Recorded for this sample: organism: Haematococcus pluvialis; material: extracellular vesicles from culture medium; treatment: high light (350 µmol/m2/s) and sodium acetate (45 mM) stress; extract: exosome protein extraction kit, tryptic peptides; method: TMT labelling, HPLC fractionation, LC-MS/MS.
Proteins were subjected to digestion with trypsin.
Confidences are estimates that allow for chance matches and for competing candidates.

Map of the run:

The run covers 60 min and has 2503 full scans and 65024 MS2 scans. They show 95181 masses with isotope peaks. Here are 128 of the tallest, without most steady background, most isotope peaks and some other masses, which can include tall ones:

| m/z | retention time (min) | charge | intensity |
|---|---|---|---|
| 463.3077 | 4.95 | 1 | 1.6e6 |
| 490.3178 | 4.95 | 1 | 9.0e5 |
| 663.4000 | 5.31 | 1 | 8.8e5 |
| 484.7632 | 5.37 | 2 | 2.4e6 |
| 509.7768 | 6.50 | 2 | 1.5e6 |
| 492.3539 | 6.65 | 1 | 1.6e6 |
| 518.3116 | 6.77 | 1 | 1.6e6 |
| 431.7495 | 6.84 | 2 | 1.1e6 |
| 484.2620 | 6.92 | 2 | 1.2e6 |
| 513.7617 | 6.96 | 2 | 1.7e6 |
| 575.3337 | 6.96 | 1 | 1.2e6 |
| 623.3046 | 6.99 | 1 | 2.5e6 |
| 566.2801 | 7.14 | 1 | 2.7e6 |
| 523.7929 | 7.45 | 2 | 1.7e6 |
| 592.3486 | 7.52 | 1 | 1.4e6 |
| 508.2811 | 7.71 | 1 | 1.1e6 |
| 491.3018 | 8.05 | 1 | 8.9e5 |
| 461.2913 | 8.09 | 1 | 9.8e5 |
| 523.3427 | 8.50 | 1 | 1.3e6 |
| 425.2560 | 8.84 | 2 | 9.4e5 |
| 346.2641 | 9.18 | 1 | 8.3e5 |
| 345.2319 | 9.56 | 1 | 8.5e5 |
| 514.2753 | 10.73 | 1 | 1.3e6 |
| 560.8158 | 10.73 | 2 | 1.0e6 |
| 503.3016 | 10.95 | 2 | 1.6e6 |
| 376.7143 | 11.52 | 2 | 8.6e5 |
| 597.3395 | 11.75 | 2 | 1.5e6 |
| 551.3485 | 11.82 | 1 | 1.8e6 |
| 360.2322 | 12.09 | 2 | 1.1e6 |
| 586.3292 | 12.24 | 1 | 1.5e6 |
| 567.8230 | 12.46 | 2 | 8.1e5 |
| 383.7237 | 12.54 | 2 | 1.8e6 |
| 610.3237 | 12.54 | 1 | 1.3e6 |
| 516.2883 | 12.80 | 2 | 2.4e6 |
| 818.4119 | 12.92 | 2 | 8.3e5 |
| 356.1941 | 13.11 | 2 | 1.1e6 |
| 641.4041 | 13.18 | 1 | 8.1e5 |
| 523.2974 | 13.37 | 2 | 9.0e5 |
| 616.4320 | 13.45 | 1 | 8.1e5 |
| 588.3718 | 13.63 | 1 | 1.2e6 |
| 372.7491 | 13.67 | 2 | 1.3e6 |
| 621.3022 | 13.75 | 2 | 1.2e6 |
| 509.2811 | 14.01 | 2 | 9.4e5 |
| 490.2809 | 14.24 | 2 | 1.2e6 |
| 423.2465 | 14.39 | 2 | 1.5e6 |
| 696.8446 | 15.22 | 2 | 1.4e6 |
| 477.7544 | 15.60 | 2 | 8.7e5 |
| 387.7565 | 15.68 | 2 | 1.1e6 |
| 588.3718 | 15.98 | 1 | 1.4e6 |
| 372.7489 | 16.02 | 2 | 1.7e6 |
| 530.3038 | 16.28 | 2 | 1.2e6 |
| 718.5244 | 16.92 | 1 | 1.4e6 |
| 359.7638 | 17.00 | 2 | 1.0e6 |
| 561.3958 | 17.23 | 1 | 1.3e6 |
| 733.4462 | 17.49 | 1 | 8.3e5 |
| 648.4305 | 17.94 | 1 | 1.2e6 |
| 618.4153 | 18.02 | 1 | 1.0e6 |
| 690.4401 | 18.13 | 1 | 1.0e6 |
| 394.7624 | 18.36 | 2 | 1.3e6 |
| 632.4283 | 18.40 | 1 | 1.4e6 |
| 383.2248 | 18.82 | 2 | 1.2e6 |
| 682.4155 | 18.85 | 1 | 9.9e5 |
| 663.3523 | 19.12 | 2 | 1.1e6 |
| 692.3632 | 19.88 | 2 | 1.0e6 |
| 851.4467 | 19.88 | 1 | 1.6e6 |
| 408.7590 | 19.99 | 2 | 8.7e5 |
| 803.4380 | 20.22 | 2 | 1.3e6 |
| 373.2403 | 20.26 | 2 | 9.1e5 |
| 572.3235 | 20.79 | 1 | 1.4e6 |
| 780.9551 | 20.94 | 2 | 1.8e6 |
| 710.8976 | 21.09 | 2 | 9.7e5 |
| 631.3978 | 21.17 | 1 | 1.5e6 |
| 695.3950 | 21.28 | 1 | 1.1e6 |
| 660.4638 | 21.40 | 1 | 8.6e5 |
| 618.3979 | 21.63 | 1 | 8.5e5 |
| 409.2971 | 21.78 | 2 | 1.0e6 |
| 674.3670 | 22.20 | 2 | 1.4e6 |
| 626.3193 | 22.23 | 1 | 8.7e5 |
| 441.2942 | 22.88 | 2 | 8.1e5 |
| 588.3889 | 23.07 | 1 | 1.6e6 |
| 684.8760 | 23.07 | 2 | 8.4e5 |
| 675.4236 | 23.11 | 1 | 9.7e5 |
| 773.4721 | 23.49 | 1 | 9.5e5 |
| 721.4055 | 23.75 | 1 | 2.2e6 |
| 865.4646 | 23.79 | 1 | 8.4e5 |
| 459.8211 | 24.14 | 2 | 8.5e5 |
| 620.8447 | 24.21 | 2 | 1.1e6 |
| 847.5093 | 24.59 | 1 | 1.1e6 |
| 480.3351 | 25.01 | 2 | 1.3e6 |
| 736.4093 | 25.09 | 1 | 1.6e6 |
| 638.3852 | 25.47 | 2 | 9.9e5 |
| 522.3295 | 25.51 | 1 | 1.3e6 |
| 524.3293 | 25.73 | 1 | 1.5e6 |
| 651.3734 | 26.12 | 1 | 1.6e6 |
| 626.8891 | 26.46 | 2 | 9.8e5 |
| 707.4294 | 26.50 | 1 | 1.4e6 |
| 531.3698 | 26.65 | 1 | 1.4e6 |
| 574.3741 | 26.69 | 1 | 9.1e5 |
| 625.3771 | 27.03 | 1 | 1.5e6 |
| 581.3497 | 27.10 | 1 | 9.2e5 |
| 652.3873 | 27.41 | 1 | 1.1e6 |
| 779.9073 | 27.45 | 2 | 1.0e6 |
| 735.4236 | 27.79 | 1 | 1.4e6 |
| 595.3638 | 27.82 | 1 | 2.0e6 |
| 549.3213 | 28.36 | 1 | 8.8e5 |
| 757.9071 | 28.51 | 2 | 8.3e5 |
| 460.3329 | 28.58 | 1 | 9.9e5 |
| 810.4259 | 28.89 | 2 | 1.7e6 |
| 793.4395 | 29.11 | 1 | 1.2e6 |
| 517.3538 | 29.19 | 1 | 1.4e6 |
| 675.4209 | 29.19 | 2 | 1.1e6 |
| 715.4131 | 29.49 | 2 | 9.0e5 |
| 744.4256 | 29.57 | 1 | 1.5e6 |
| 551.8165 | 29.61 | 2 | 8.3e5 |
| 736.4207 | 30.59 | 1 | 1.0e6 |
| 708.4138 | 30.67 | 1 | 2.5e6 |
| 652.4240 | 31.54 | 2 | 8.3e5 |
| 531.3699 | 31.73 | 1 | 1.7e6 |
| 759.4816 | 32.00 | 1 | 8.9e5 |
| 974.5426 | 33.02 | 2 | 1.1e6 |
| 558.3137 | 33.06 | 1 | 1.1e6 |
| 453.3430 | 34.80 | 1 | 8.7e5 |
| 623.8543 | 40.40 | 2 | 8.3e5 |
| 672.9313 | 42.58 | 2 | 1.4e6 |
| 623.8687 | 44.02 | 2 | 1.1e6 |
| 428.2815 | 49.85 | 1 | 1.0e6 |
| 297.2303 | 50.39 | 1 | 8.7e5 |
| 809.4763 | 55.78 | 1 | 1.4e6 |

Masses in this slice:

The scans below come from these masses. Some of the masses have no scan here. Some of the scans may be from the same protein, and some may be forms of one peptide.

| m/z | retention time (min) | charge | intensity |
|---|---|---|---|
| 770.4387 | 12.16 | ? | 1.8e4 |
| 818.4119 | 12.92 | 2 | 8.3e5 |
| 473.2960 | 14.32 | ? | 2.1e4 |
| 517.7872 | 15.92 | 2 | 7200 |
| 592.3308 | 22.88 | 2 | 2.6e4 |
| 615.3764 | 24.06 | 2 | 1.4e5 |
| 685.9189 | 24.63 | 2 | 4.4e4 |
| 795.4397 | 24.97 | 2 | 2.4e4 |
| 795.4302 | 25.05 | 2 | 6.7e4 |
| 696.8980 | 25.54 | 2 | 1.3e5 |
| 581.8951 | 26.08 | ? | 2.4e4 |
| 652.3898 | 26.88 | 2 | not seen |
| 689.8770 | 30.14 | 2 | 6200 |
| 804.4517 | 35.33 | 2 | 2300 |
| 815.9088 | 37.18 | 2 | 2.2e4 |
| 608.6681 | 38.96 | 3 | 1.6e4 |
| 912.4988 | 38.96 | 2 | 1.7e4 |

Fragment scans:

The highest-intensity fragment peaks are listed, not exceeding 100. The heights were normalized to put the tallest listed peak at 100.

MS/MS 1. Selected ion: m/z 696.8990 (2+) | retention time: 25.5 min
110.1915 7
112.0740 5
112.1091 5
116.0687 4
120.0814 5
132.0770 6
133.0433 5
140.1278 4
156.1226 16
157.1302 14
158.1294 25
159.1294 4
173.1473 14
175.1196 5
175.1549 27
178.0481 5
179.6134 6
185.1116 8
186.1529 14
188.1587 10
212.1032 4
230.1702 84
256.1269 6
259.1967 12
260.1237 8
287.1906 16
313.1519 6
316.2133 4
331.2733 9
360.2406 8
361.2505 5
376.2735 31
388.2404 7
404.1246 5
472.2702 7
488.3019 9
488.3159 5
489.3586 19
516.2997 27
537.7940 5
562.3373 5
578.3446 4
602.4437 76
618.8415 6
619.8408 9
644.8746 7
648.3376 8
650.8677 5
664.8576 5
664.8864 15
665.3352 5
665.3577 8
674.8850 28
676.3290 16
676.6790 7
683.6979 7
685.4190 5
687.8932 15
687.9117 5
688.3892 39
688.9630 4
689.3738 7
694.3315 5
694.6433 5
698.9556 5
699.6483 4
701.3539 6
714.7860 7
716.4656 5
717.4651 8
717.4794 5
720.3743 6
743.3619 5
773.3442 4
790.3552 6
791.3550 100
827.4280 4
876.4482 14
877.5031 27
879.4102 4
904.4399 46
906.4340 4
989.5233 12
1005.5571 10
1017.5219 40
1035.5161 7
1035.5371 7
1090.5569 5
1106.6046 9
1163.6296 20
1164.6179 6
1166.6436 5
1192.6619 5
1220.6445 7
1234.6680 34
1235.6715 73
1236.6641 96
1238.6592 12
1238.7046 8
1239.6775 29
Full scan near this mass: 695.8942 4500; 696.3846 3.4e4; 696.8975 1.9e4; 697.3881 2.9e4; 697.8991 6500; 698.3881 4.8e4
Best hit: (tmt)-GTQC(cam)DLIK(tmt) 99%
Protein: adenylate kinase (HaLaN_17812, A0A699ZP07, Haematococcus lacustris)
Peak labels: 791.36 b5 | 230.17 whole tag | 602.44 y3 | 904.44 b6 | 1017.52 b7 | 688.39 parent-NH3++ | 376.27 y1 | 516.30 b3 | 877.50 y5 | 489.36 y2 | 676.33 b4 | 287.19 b1 | 687.89 parent-H2O++ | 876.45 a6 | 259.20 a1 | 989.52 a7 | 1005.56 y6 | 488.30 a3 | 1106.60 y7 | 648.34 a4 | 360.24 a2 | 717.47 y4 | 388.24 b2 | 404.12 internal QC(cam)D | 133.04 Imm-C(cam) | 773.34 b5-H2O

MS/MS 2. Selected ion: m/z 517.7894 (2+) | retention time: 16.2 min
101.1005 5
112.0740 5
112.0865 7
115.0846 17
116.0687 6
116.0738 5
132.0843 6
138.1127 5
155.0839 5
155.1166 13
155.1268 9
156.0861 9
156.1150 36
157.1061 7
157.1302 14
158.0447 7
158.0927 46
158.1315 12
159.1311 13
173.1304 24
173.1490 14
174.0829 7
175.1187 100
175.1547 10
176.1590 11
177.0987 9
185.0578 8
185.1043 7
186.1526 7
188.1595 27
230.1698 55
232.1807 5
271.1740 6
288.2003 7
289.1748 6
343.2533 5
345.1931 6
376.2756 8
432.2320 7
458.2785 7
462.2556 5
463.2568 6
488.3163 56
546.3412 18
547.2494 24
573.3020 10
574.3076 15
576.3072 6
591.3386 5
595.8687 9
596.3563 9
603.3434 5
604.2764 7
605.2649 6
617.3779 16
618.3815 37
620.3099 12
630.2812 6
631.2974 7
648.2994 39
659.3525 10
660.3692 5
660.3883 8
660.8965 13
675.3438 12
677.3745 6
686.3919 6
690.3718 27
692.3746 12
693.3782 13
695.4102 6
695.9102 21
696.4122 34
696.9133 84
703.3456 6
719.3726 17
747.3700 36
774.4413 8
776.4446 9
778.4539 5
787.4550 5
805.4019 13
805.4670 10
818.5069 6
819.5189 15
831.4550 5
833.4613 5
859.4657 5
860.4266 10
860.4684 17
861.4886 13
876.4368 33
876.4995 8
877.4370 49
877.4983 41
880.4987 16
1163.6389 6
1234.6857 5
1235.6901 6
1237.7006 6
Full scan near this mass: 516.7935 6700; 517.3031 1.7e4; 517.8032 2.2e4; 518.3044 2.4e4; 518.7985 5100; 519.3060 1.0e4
Best hit: (tmt)-DSDTVLR 75%
Protein: Ubiquinone biosynthesis protein (HaLaN_09969, A0A699YUS6, Haematococcus lacustris), if the peptide is right
Peak labels: 175.12 y1 | 488.32 y4 | 230.17 whole tag | 158.09 y1-NH3 | 648.30 b4 | 747.37 b5 | 690.37 y6 | 547.25 b3 | 860.47 b6 | 719.37 a5 | 620.31 a4 | 112.09 Imm-R-NH3 | 157.11 y1-H2O | 432.23 b2 | 288.20 y2 | 630.28 b4-H2O | 271.17 y2-NH3 | 345.19 b1 | 603.34 y5

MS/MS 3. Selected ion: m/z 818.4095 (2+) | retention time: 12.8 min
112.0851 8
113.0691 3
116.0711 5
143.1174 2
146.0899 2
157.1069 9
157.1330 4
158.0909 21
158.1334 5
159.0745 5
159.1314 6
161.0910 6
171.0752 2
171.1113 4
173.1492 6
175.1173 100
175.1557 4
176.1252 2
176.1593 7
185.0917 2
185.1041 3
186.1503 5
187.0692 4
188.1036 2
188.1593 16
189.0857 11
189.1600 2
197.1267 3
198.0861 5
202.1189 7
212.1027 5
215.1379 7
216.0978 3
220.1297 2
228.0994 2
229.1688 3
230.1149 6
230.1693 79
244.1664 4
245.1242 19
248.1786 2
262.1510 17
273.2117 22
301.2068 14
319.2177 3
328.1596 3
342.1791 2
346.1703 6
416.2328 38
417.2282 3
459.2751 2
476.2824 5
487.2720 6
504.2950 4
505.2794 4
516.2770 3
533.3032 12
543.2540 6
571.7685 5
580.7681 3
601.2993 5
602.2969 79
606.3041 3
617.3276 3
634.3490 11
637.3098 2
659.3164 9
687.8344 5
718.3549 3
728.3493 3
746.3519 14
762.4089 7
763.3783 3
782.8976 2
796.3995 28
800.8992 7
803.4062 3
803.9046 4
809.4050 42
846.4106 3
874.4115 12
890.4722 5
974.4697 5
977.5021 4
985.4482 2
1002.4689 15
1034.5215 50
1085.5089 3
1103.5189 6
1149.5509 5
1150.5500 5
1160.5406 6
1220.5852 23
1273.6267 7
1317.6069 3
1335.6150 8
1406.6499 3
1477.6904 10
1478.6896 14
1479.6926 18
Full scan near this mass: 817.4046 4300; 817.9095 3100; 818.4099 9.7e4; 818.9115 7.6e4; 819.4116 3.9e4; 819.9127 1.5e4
Best hit: (tmt)-ADADGSQQTGLTSR 99%
Protein: Translocon-associated protein subunit beta (HaLaN_10007, A0A699Z540, Haematococcus lacustris)
Peak labels: 175.12 y1 | 230.17 whole tag | 602.30 b4 | 1034.52 y10 | 809.41 parent-H2O++ | 416.23 b2 | 1220.59 y12 | 273.21 a1 | 158.09 y1-NH3 | 245.12 y2-NH3 | 262.15 y2 | 1002.47 b8 | 746.35 b6 | 301.21 b1 | 533.30 y5 | 874.41 b7 | 189.09 internal TS | 634.35 y6 | 659.32 b5 | 157.11 y1-H2O | 1335.62 y13 | 202.12 internal QT-CO | 762.41 y7 | 215.14 internal LT | 1273.63 b11 | 161.09 internal TS-CO | 1103.52 b9 | 346.17 y3-NH3 | 230.11 internal QT | 1160.54 b10 | 487.27 b3 | 159.07 internal TG | 974.47 a8 | 890.47 y8 | 1150.55 y11 iso1 | 212.10 internal QT-H2O | 1149.55 y11 | 198.09 internal SQ-H2O | 476.28 y4 | 977.50 y9 | 187.07 internal DA | 171.11 internal GL | 728.35 b6-H2O | 216.10 internal SQ | 846.41 a7 | 617.33 y6-NH3 | 516.28 y5-NH3 | 1085.51 b9-H2O | 197.13 internal LT-H2O | 718.35 a6 | 1317.61 y13-H2O | 459.28 a3 | 171.08 internal TS-H2O | 985.45 b8-NH3 | 188.10 internal SQ-CO | 143.12 internal GL-CO

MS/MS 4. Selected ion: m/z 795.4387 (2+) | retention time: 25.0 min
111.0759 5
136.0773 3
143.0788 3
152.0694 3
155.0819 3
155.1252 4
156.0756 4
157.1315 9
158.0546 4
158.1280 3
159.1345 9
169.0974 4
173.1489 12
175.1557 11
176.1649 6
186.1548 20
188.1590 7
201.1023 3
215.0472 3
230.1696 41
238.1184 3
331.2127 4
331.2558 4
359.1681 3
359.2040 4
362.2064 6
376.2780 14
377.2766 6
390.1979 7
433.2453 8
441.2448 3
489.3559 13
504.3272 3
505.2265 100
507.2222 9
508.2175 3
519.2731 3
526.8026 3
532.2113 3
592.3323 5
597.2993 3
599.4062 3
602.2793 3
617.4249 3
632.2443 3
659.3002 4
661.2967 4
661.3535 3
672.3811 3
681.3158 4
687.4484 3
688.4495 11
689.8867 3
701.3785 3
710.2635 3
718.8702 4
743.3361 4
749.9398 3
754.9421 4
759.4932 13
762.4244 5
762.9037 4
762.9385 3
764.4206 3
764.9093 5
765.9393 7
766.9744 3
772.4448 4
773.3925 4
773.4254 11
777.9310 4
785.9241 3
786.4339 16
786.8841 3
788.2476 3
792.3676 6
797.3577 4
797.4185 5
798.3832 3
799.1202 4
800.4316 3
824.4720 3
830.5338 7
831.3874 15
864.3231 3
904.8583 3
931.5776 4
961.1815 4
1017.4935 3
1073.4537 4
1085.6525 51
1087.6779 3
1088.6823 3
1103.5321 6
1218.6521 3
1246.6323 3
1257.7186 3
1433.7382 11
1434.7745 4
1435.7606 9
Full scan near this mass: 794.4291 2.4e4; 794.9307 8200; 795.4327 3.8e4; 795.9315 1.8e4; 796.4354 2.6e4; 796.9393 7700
Best hit: (tmt)-C(cam)DPGTAAAQLK(tmt) 99%
Protein: Uncharacterized protein (HaLaN_22017, A0A699ZN54, Haematococcus lacustris)
Peak labels: 505.23 b2 | 1085.65 y9 | 230.17 whole tag | 786.43 parent-H2O++ | 831.39 b6 | 376.28 y1 | 489.36 y2 | 759.49 y5 | 688.45 y4 | 390.20 b1 | 830.53 y6 | 362.21 a1 | 592.33 y10-NH3++ | 931.58 y7 | 659.30 b4 | 617.42 y3 | 599.41 y3-H2O | 602.28 b3

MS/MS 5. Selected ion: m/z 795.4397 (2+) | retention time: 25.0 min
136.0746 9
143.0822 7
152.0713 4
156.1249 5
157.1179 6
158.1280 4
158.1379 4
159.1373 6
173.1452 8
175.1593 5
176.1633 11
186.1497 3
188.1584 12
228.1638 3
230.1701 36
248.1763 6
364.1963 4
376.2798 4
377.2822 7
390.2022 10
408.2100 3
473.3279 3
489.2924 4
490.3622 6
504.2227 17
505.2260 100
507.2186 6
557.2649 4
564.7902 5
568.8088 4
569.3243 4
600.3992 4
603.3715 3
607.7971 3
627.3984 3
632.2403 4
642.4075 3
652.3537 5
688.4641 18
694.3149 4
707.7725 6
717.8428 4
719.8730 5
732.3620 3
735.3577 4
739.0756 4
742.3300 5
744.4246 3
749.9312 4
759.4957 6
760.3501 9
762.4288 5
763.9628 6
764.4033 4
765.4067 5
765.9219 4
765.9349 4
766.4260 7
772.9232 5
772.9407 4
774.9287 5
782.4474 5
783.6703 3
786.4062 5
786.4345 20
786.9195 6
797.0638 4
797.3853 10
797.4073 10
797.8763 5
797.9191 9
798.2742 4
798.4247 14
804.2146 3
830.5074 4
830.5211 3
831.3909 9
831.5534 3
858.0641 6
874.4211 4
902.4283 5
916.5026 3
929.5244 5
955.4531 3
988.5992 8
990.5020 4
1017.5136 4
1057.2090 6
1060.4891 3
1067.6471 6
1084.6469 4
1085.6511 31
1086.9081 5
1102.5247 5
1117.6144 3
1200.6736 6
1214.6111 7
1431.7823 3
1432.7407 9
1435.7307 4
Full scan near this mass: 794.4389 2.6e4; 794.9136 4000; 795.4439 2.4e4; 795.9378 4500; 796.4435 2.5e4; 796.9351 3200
Same precursor as scan 4 and at about the same time. The peaks in common include scan 4's b1, b2, b6, y1, y4, y5, y6 and y9.
Best hit: (tmt)-C(cam)DPGTAAAQLK(tmt) 99%
Protein: Uncharacterized protein (HaLaN_22017, A0A699ZN54, Haematococcus lacustris)
Peak labels: 505.23 b2 | 230.17 whole tag | 1085.65 y9 | 786.43 parent-H2O++ | 688.46 y4 | 390.20 b1 | 831.39 b6 | 760.35 b5 | 988.60 y8 | 1214.61 b10 | 786.92 parent-NH3++ | 759.50 y5 | 1200.67 y10 | 1067.65 y9-H2O | 742.33 b5-H2O | 902.43 b7 | 376.28 y1 | 600.40 y3-NH3 | 955.45 b8-H2O | 732.36 a5 | 830.52 y6

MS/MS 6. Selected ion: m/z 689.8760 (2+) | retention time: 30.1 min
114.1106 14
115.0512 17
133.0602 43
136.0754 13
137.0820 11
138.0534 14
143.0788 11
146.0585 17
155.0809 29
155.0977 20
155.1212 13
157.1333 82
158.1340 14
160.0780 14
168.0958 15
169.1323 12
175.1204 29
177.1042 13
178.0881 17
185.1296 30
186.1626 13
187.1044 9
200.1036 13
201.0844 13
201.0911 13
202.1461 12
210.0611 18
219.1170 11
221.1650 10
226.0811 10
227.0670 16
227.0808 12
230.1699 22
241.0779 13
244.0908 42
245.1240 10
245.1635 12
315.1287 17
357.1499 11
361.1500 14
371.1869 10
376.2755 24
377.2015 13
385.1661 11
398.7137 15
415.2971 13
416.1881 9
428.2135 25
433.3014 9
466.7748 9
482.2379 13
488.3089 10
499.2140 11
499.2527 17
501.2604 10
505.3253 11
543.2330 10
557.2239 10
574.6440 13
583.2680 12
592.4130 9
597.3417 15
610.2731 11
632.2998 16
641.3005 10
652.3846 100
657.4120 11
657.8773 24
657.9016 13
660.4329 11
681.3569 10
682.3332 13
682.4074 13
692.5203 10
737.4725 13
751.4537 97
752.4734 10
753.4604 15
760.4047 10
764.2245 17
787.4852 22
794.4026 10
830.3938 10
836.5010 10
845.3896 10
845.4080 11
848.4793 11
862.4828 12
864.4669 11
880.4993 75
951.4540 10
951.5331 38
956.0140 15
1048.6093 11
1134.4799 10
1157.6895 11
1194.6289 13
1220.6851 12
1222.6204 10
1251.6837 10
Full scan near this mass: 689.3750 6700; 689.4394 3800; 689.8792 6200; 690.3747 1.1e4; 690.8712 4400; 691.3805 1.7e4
Best hit: ALDQAEVFEK(tmt) 99%
Protein: adenylate kinase (HaLaN_17812, A0A699ZP07, Haematococcus lacustris)
Peak labels: 652.38 y3 | 751.45 y4 | 157.13 a2 | 880.50 y5 | 951.53 y6 | 185.13 b2 | 428.21 b4 | 376.28 y1 | 230.17 whole tag | 315.13 internal DQA | 499.25 b5 | 1194.63 y8 | 862.48 y5-H2O | 505.33 y2 | 610.27 b6-H2O | 681.36 parent-NH3++

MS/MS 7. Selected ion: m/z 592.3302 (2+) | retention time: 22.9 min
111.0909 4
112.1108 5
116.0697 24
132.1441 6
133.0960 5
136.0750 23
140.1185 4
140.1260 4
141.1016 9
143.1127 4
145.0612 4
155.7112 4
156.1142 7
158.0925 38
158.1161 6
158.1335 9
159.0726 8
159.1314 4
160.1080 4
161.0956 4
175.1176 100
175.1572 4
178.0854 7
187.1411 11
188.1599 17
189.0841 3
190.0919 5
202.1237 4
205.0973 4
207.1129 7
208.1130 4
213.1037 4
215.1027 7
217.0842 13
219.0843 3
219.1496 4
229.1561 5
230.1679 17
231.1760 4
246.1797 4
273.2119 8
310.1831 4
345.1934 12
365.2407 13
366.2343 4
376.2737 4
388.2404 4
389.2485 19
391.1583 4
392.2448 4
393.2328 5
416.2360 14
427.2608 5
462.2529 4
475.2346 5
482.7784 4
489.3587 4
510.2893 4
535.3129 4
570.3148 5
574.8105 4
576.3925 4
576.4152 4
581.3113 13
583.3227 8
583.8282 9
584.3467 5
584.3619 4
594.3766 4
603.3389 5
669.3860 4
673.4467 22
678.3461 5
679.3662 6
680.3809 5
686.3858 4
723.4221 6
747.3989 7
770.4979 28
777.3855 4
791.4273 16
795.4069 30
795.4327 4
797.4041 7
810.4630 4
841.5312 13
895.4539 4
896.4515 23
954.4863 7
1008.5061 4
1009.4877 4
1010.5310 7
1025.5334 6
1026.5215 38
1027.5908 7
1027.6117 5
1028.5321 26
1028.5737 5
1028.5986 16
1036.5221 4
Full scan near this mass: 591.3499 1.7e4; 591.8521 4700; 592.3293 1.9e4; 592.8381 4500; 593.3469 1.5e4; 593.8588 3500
Best hit: (tmt)-YSTVDTLR 90%
Protein: Putative ATP-dependent RNA helicase (HaLaN_30134, A0A6A0AFU6, Haematococcus lacustris)
Peak labels: 175.12 y1 | 158.09 y1-NH3 | 795.41 b5 | 136.08 Imm-Y | 896.45 b6 | 389.25 y3 | 230.17 whole tag | 791.43 y7 | 365.24 a1 | 581.31 b3 | 583.83 parent-H2O++ iso1 | 583.32 parent-H2O++ | 680.38 b4 | 603.34 y5 | 393.23 b1 | 462.25 b2-H2O | 777.39 b5-H2O | 686.39 y6-H2O

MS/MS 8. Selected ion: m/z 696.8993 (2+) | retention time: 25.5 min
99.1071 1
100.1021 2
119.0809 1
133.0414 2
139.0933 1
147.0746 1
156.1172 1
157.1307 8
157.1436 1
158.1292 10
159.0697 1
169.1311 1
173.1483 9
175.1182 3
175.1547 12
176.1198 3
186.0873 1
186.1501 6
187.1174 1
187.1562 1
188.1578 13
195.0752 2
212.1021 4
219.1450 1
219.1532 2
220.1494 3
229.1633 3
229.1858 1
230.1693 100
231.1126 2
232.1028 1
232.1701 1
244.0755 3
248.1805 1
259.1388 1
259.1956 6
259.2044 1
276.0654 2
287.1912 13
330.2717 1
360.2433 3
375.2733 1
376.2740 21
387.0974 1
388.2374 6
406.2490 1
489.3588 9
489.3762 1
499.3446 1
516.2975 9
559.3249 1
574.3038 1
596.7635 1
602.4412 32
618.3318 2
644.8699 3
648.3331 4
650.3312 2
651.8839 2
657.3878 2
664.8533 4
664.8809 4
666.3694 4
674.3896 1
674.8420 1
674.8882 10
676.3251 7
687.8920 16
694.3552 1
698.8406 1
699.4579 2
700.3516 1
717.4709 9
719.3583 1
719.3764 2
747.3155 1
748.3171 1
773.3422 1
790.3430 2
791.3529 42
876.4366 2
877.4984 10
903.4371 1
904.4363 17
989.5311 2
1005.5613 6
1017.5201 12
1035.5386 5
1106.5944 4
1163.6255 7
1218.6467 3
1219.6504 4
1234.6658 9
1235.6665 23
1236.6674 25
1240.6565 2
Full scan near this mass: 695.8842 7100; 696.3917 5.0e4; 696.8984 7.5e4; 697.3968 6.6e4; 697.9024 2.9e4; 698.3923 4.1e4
The same precursor as scan 1 and at about the same time. Shared peaks include that scan's b7, y1, y2, y3, y4, y5, y6 and y7.
Best hit: (tmt)-GTQC(cam)DLIK(tmt) 99%
Protein: adenylate kinase (HaLaN_17812, A0A699ZP07, Haematococcus lacustris)
Peak labels: 230.17 whole tag | 791.35 b5 | 602.44 y3 | 376.27 y1 | 904.44 b6 | 687.89 parent-H2O++ | 287.19 b1 | 1017.52 b7 | 877.50 y5 | 489.36 y2 | 717.47 y4 | 516.30 b3 | 676.33 b4 | 388.24 b2 | 1005.56 y6 | 259.20 a1 | 1106.59 y7 | 648.33 a4 | 360.24 a2 | 133.04 Imm-C(cam) | 989.53 a7 | 876.44 a6 | 699.46 y4-H2O | 773.34 b5-H2O

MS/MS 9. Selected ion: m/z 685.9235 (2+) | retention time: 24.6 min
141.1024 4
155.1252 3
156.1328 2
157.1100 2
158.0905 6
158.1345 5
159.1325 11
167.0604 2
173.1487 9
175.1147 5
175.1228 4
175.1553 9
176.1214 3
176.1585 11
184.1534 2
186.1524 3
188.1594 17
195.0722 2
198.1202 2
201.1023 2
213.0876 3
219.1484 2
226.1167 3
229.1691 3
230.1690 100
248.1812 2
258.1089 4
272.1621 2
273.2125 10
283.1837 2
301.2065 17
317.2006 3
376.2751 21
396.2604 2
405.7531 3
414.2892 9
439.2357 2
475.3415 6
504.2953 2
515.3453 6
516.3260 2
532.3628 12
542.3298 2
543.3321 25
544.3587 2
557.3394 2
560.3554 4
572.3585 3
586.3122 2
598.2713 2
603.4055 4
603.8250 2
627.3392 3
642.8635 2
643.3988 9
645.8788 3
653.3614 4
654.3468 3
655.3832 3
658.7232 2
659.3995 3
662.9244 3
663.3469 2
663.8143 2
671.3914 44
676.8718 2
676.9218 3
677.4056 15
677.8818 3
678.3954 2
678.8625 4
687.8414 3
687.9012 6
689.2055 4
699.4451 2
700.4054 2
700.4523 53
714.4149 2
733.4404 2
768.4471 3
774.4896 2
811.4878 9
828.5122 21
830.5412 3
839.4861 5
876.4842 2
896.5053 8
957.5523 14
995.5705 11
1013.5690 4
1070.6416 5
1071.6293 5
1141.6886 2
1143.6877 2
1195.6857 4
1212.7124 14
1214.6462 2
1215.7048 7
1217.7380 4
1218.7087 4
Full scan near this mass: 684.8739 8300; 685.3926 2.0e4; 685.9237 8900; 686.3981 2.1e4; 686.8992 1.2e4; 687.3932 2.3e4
Best hit: (tmt)-ALEQPAGVK(tmt) 99%
Protein: Uncharacterized protein (HaLaN_22592, A0A699ZYH5, Haematococcus lacustris)
Peak labels: 230.17 whole tag | 700.45 y5 | 671.39 b4 | 543.33 b3 | 376.28 y1 | 828.51 y6 | 301.21 b1 | 677.41 parent-NH3++ | 957.55 y7 | 532.36 y3 | 995.57 b8 | 273.21 a1 | 414.29 b2 | 643.40 a4 | 811.49 y6-NH3 | 896.51 b7 | 515.35 a3 | 475.34 y2 | 839.49 b6 | 1070.64 y8 | 258.11 internal EQ | 603.41 y4 | 226.12 internal QP | 768.45 b5 | 676.92 parent-H2O++

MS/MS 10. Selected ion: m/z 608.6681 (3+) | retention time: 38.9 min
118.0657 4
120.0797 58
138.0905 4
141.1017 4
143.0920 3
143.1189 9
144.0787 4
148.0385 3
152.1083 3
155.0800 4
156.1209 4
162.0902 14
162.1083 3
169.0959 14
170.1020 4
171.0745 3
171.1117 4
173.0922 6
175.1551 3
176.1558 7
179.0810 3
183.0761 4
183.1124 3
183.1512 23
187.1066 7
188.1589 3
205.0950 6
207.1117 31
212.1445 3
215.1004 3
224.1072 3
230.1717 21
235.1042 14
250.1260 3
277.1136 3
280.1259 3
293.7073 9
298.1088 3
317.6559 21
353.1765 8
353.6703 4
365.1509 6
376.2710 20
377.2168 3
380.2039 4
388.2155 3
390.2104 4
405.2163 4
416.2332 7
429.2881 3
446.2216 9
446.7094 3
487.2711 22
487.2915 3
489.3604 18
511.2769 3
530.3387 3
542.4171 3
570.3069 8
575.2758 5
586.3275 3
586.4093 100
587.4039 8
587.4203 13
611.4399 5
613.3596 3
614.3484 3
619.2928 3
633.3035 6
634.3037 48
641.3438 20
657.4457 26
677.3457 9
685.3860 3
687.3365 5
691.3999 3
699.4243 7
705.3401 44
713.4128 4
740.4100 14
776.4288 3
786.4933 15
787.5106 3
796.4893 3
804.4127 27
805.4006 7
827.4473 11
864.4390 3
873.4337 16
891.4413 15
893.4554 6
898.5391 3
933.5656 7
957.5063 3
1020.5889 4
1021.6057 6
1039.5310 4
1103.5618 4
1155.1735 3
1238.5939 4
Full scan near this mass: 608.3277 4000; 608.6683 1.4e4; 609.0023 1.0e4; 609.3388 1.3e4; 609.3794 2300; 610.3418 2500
Best hit: (tmt)-ADAM(ox)AVSFEAPLK(tmt) 99%
Protein: Subunit of retromer complex (HaLaN_00397, A0A699YFX9, Haematococcus lacustris)
Peak labels: 586.41 y3 | 120.08 Imm-F | 634.30 b4 | 705.34 b5 | 804.41 b6 | 657.45 y4 | 487.27 b3 | 230.17 whole tag | 641.34 b5-CH4SO | 376.27 y1 | 489.36 y2 | 873.43 b7-H2O | 786.49 y5 | 891.44 b7 | 169.10 internal AP | 740.41 b6-CH4SO | 827.45 b7-CH4SO | 293.71 y3++ | 143.12 internal AV-CO | 677.35 a5 | 570.31 b4-CH4SO | 416.23 b2 | 933.57 y6 | 187.11 internal VS | 687.34 b5-H2O | 1020.59 y7 | 141.10 internal AP-CO | 1238.59 b10 | 171.11 internal AV

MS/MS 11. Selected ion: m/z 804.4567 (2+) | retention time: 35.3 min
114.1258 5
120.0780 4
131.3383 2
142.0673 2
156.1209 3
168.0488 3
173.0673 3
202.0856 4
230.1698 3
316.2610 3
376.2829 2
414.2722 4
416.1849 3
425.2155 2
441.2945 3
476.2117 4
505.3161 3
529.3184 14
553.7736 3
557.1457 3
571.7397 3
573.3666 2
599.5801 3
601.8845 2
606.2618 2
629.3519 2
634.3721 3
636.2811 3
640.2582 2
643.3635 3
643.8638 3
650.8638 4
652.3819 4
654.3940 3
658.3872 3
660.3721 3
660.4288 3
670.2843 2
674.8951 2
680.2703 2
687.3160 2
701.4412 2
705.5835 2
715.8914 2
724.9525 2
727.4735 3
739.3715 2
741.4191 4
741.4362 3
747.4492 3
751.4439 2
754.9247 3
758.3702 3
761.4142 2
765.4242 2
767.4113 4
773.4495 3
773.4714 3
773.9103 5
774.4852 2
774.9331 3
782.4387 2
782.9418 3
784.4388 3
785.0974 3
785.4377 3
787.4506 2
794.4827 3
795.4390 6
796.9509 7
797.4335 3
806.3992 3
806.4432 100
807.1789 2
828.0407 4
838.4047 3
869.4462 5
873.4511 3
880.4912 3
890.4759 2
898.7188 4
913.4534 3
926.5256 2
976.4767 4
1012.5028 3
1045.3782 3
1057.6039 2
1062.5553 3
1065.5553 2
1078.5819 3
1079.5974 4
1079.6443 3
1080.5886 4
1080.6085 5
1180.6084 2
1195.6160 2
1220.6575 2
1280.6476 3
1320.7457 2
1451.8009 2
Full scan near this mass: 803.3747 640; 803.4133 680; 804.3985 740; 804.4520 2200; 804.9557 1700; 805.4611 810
Against scan 6, the neutral mass is about 229.16 Da heavier. The peaks in common include that scan's y1, y2, y3, y4 and y5.
Best hit: (tmt)-ALDQAEVFEK(tmt) 70%
Protein: adenylate kinase (HaLaN_17812, A0A699ZP07, Haematococcus lacustris), if the peptide is right
Peak labels: 529.32 b3 | 795.44 parent-H2O++ | 1080.61 y7 iso1 | 652.38 y3 | 120.08 Imm-F | 1079.60 y7 | 230.17 whole tag | 505.32 y2 | 634.37 y3-H2O | 1062.56 y7-NH3 | 880.49 y5 | 376.28 y1 | 751.44 y4

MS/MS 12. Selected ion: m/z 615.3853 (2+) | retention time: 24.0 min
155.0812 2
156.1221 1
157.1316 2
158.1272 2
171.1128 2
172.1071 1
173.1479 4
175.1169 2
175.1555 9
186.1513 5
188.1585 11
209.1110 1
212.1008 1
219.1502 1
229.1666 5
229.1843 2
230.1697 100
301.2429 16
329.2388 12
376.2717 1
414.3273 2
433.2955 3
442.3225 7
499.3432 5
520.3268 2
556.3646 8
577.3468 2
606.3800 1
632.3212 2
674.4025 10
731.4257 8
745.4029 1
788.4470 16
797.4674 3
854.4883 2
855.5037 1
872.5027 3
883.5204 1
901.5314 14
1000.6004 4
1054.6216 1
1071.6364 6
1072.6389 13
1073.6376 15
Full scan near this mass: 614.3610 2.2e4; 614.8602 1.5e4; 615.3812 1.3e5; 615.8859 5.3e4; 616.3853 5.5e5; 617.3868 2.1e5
Best hit: (tmt)-VLGGPGSGK(tmt) 99%
Protein: adenylate kinase (HaLaN_17812, A0A699ZP07, Haematococcus lacustris)
Peak labels: 230.17 whole tag | 788.45 y7 | 301.24 a1 | 901.53 y8 | 329.24 b1 | 674.40 y5 | 556.36 b4 | 731.43 y6 | 442.32 b2 | 499.34 b3 | 797.47 b7 | 433.30 y2 | 577.35 y4 | 520.33 y3 | 414.33 a2 | 854.49 b8 | 212.10 internal GGP | 376.27 y1 | 606.38 parent-H2O++ | 883.52 y8-H2O

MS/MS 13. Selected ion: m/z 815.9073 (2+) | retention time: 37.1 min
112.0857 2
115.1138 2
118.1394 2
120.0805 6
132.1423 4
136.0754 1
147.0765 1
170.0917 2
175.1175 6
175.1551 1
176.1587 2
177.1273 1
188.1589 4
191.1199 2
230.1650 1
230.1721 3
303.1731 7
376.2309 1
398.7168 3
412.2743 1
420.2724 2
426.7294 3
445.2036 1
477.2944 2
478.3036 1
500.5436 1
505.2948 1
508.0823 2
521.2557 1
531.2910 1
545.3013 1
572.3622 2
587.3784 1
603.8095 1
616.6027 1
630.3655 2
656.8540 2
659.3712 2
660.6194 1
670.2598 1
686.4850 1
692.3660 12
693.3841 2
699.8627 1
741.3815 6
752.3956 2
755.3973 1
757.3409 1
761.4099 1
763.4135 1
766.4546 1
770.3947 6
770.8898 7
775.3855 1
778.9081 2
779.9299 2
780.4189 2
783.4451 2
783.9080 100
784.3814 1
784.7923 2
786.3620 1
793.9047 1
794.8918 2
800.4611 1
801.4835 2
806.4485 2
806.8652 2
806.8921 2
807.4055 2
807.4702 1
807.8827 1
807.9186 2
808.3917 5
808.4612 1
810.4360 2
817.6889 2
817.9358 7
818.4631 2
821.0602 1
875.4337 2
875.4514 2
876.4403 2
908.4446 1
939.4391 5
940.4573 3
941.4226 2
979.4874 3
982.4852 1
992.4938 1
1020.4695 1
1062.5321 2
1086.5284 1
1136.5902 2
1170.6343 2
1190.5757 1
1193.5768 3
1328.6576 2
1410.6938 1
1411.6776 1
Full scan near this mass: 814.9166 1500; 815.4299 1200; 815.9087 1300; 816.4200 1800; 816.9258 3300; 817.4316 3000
Best hit: (tmt)-FQM(ox)ATDFIEQR 99%
Protein: Subunit of retromer complex (HaLaN_00397, A0A699YFX9, Haematococcus lacustris)
Peak labels: 783.91 parent-CH4SO++ | 692.37 y5 | 303.17 y2 | 175.12 y1 | 120.08 Imm-F | 939.44 b6 | 979.49 y8 | 807.41 y6 | 112.09 Imm-R-NH3 | 477.29 a2 | 659.37 b4-CH4SO | 806.89 parent-H2O++ | 1328.66 b9 | 545.30 y4 | 1086.53 b7 | 1190.58 y10-CH4SO | 908.44 y7 | 505.29 b2

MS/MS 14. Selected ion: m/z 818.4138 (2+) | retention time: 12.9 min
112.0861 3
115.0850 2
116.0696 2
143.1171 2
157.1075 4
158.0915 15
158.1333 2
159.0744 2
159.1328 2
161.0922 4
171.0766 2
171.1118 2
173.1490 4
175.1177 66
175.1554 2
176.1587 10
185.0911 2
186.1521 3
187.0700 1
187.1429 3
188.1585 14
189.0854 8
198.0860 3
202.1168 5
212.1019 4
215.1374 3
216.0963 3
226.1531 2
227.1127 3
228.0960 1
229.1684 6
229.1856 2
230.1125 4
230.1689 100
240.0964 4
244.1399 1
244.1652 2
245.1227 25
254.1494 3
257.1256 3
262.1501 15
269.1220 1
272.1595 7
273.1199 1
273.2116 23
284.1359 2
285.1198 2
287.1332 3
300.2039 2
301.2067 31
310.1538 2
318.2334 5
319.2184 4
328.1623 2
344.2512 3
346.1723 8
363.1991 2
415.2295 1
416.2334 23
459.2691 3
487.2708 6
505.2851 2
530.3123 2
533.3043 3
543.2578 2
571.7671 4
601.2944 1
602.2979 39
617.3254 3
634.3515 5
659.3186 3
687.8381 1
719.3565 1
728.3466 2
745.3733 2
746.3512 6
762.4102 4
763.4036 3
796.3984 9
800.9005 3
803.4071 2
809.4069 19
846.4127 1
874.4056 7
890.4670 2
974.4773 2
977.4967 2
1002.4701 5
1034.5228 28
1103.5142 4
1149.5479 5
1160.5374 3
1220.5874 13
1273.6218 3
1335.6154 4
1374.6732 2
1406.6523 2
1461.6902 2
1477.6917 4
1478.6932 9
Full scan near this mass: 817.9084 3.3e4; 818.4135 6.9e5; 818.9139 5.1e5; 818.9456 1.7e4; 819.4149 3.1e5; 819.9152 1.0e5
Same precursor as scan 3 and at about the same time. Recurring here: scan 3's y6, y7, y8, y9, y10, y11, y12 and y13.
Best hit: (tmt)-ADADGSQQTGLTSR 99%
Protein: Translocon-associated protein subunit beta (HaLaN_10007, A0A699Z540, Haematococcus lacustris)
Peak labels: 230.17 whole tag | 175.12 y1 | 602.30 b4 | 301.21 b1 | 1034.52 y10 | 245.12 y2-NH3 | 273.21 a1 | 416.23 b2 | 809.41 parent-H2O++ | 158.09 y1-NH3 | 262.15 y2 | 1220.59 y12 | 346.17 y3-NH3 | 189.09 internal TS | 874.41 b7 | 272.16 internal TGL | 487.27 b3 | 746.35 b6 | 634.35 y6 | 202.12 internal QT-CO | 1002.47 b8 | 1149.55 y11 | 212.10 internal QT-H2O | 157.11 y1-H2O | 1103.51 b9 | 762.41 y7 | 1335.62 y13 | 230.11 internal QT | 161.09 internal TS-CO | 215.14 internal LT | 659.32 b5 | 1273.62 b11 | 533.30 y5 | 1160.54 b10 | 287.13 internal QTG | 216.10 internal SQ | 617.33 y6-NH3 | 198.09 internal SQ-H2O | 112.09 Imm-R-NH3 | 187.14 internal LT-CO | 254.15 internal TGL-H2O | 257.13 internal QQ | 363.20 y3 | 171.11 internal GL | 890.47 y8 | 143.12 internal GL-CO | 728.35 b6-H2O | 977.50 y9 | 159.07 internal TG | 1461.69 b13 | 1374.67 b12 | 171.08 internal TS-H2O | 974.48 a8 | 273.12 internal GSQ | 846.41 a7 | 187.07 internal DA | 244.14 y2-H2O | 269.12 internal QTG-H2O

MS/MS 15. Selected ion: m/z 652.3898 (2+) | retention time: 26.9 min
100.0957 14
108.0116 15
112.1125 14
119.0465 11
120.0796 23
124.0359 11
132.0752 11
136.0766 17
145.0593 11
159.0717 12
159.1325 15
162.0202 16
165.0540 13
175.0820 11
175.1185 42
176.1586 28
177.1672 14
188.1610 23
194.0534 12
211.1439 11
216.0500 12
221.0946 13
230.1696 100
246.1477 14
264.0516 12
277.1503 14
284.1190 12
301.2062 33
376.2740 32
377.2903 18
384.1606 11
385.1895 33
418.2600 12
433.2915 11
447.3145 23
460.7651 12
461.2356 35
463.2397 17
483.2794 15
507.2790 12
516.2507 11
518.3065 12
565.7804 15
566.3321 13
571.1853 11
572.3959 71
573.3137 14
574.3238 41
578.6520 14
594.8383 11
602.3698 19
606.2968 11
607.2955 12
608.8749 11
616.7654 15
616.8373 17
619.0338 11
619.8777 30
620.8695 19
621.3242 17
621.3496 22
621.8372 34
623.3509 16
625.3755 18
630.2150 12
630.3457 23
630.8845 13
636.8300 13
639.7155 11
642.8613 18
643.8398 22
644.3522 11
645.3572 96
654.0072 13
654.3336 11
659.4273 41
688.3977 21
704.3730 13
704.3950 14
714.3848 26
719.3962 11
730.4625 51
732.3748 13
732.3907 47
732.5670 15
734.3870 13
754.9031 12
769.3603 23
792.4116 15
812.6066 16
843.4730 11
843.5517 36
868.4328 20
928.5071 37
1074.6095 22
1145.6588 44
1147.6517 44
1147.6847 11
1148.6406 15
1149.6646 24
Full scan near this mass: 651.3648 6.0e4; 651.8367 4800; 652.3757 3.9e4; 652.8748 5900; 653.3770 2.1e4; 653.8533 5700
Best hit: (tmt)-AC(cam)LASPVK(tmt) 99%
Protein: Putative ATP-dependent RNA helicase (HaLaN_30134, A0A6A0AFU6, Haematococcus lacustris)
Peak labels: 230.17 whole tag | 645.36 b4 | 572.40 y3 | 730.46 y5 | 732.39 b5 | 659.43 y4 | 574.32 b3 | 928.51 b7 | 843.55 y6 | 461.24 b2 | 301.21 b1 | 376.27 y1 | 714.38 b5-H2O | 704.40 a5

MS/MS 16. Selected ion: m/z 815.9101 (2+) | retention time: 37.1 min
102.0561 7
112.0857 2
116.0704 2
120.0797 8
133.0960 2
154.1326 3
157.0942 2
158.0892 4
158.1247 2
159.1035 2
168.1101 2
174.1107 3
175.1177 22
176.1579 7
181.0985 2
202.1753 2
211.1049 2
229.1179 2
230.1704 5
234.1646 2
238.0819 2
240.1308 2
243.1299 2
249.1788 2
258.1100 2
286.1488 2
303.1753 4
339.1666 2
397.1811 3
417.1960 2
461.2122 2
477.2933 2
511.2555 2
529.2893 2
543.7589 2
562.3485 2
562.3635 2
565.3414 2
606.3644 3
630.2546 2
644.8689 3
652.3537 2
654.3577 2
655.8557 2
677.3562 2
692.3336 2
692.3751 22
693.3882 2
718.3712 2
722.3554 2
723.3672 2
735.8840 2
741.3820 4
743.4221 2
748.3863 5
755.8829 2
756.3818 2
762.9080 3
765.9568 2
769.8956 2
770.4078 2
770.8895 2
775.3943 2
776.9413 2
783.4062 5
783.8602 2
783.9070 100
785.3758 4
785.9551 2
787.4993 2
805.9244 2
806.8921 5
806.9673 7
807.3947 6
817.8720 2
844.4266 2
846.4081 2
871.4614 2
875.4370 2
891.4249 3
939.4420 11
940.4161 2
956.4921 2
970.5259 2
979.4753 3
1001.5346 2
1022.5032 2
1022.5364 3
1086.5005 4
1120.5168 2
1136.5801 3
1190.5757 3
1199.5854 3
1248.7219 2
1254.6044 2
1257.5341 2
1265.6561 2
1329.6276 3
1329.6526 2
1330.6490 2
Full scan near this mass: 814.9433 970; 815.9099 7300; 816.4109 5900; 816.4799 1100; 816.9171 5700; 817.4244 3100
The same precursor as scan 13 and at about the same time. Shared peaks include scan 13's b6, y1, y2, y5, y6 and y8.
Best hit: (tmt)-FQM(ox)ATDFIEQR 99%
Protein: Subunit of retromer complex (HaLaN_00397, A0A699YFX9, Haematococcus lacustris)
Peak labels: 783.91 parent-CH4SO++ | 175.12 y1 | 692.38 y5 | 939.44 b6 | 120.08 Imm-F | 807.39 y6 | 230.17 whole tag | 806.89 parent-H2O++ | 158.09 y1-NH3 | 303.18 y2 | 1086.50 b7 | 891.42 y7-NH3 | 1190.58 y10-CH4SO | 1199.59 b8 | 979.48 y8 | 723.37 b4 | 875.44 b6-CH4SO | 112.09 Imm-R-NH3 | 1022.50 b7-CH4SO | 286.15 y2-NH3 | 477.29 a2

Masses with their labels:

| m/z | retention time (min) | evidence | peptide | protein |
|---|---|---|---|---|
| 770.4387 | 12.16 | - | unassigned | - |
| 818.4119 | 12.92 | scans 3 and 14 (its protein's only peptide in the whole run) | (tmt)-ADADGSQQTGLTSR | Translocon-associated protein subunit beta (A0A699Z540) (rests on one peptide) |
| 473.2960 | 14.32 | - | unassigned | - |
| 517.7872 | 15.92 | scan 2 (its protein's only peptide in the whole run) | (tmt)-DSDTVLR (uncertain) | Ubiquinone biosynthesis protein (A0A699YUS6), if the peptide is right (rests on one peptide) |
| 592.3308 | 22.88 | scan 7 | (tmt)-YSTVDTLR | Putative ATP-dependent RNA helicase (A0A6A0AFU6) |
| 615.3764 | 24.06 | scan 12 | (tmt)-VLGGPGSGK(tmt) | adenylate kinase (A0A699ZP07) |
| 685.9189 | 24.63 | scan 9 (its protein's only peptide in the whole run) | (tmt)-ALEQPAGVK(tmt) | Uncharacterized protein (A0A699ZYH5) (rests on one peptide) |
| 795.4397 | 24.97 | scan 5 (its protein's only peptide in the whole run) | (tmt)-C(cam)DPGTAAAQLK(tmt) | Uncharacterized protein (A0A699ZN54) (rests on one peptide) |
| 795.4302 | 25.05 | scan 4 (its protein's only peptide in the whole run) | (tmt)-C(cam)DPGTAAAQLK(tmt) | Uncharacterized protein (A0A699ZN54) (rests on one peptide) |
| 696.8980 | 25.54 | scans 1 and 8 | (tmt)-GTQC(cam)DLIK(tmt) | adenylate kinase (A0A699ZP07) |
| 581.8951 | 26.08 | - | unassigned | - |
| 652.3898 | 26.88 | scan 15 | (tmt)-AC(cam)LASPVK(tmt) | Putative ATP-dependent RNA helicase (A0A6A0AFU6) |
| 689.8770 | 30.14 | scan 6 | ALDQAEVFEK(tmt) | adenylate kinase (A0A699ZP07) |
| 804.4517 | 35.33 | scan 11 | (tmt)-ALDQAEVFEK(tmt) (uncertain) | adenylate kinase (A0A699ZP07), if the peptide is right |
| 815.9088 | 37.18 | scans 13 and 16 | (tmt)-FQM(ox)ATDFIEQR | Subunit of retromer complex (A0A699YFX9) |
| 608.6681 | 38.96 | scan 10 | (tmt)-ADAM(ox)AVSFEAPLK(tmt) | Subunit of retromer complex (A0A699YFX9) |
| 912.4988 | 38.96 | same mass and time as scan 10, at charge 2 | (tmt)-ADAM(ox)AVSFEAPLK(tmt) | Subunit of retromer complex (A0A699YFX9) |

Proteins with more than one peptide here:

- Scans 1, 6, 8 and 12: 3 peptides of adenylate kinase (HaLaN_17812, A0A699ZP07, Haematococcus lacustris). These scans cover residues 90-106 and 174-183 of its 371 residues. Scan 11 may belong here too.
- Scans 7 and 15: 2 peptides of Putative ATP-dependent RNA helicase (HaLaN_30134, A0A6A0AFU6, Haematococcus lacustris). These scans cover residues 37-44 and 51-58 of its 130 residues.
- Scans 10, 13 and 16: 2 peptides of Subunit of retromer complex (HaLaN_00397, A0A699YFX9, Haematococcus lacustris). These scans cover residues 105-115 and 312-324 of its 403 residues.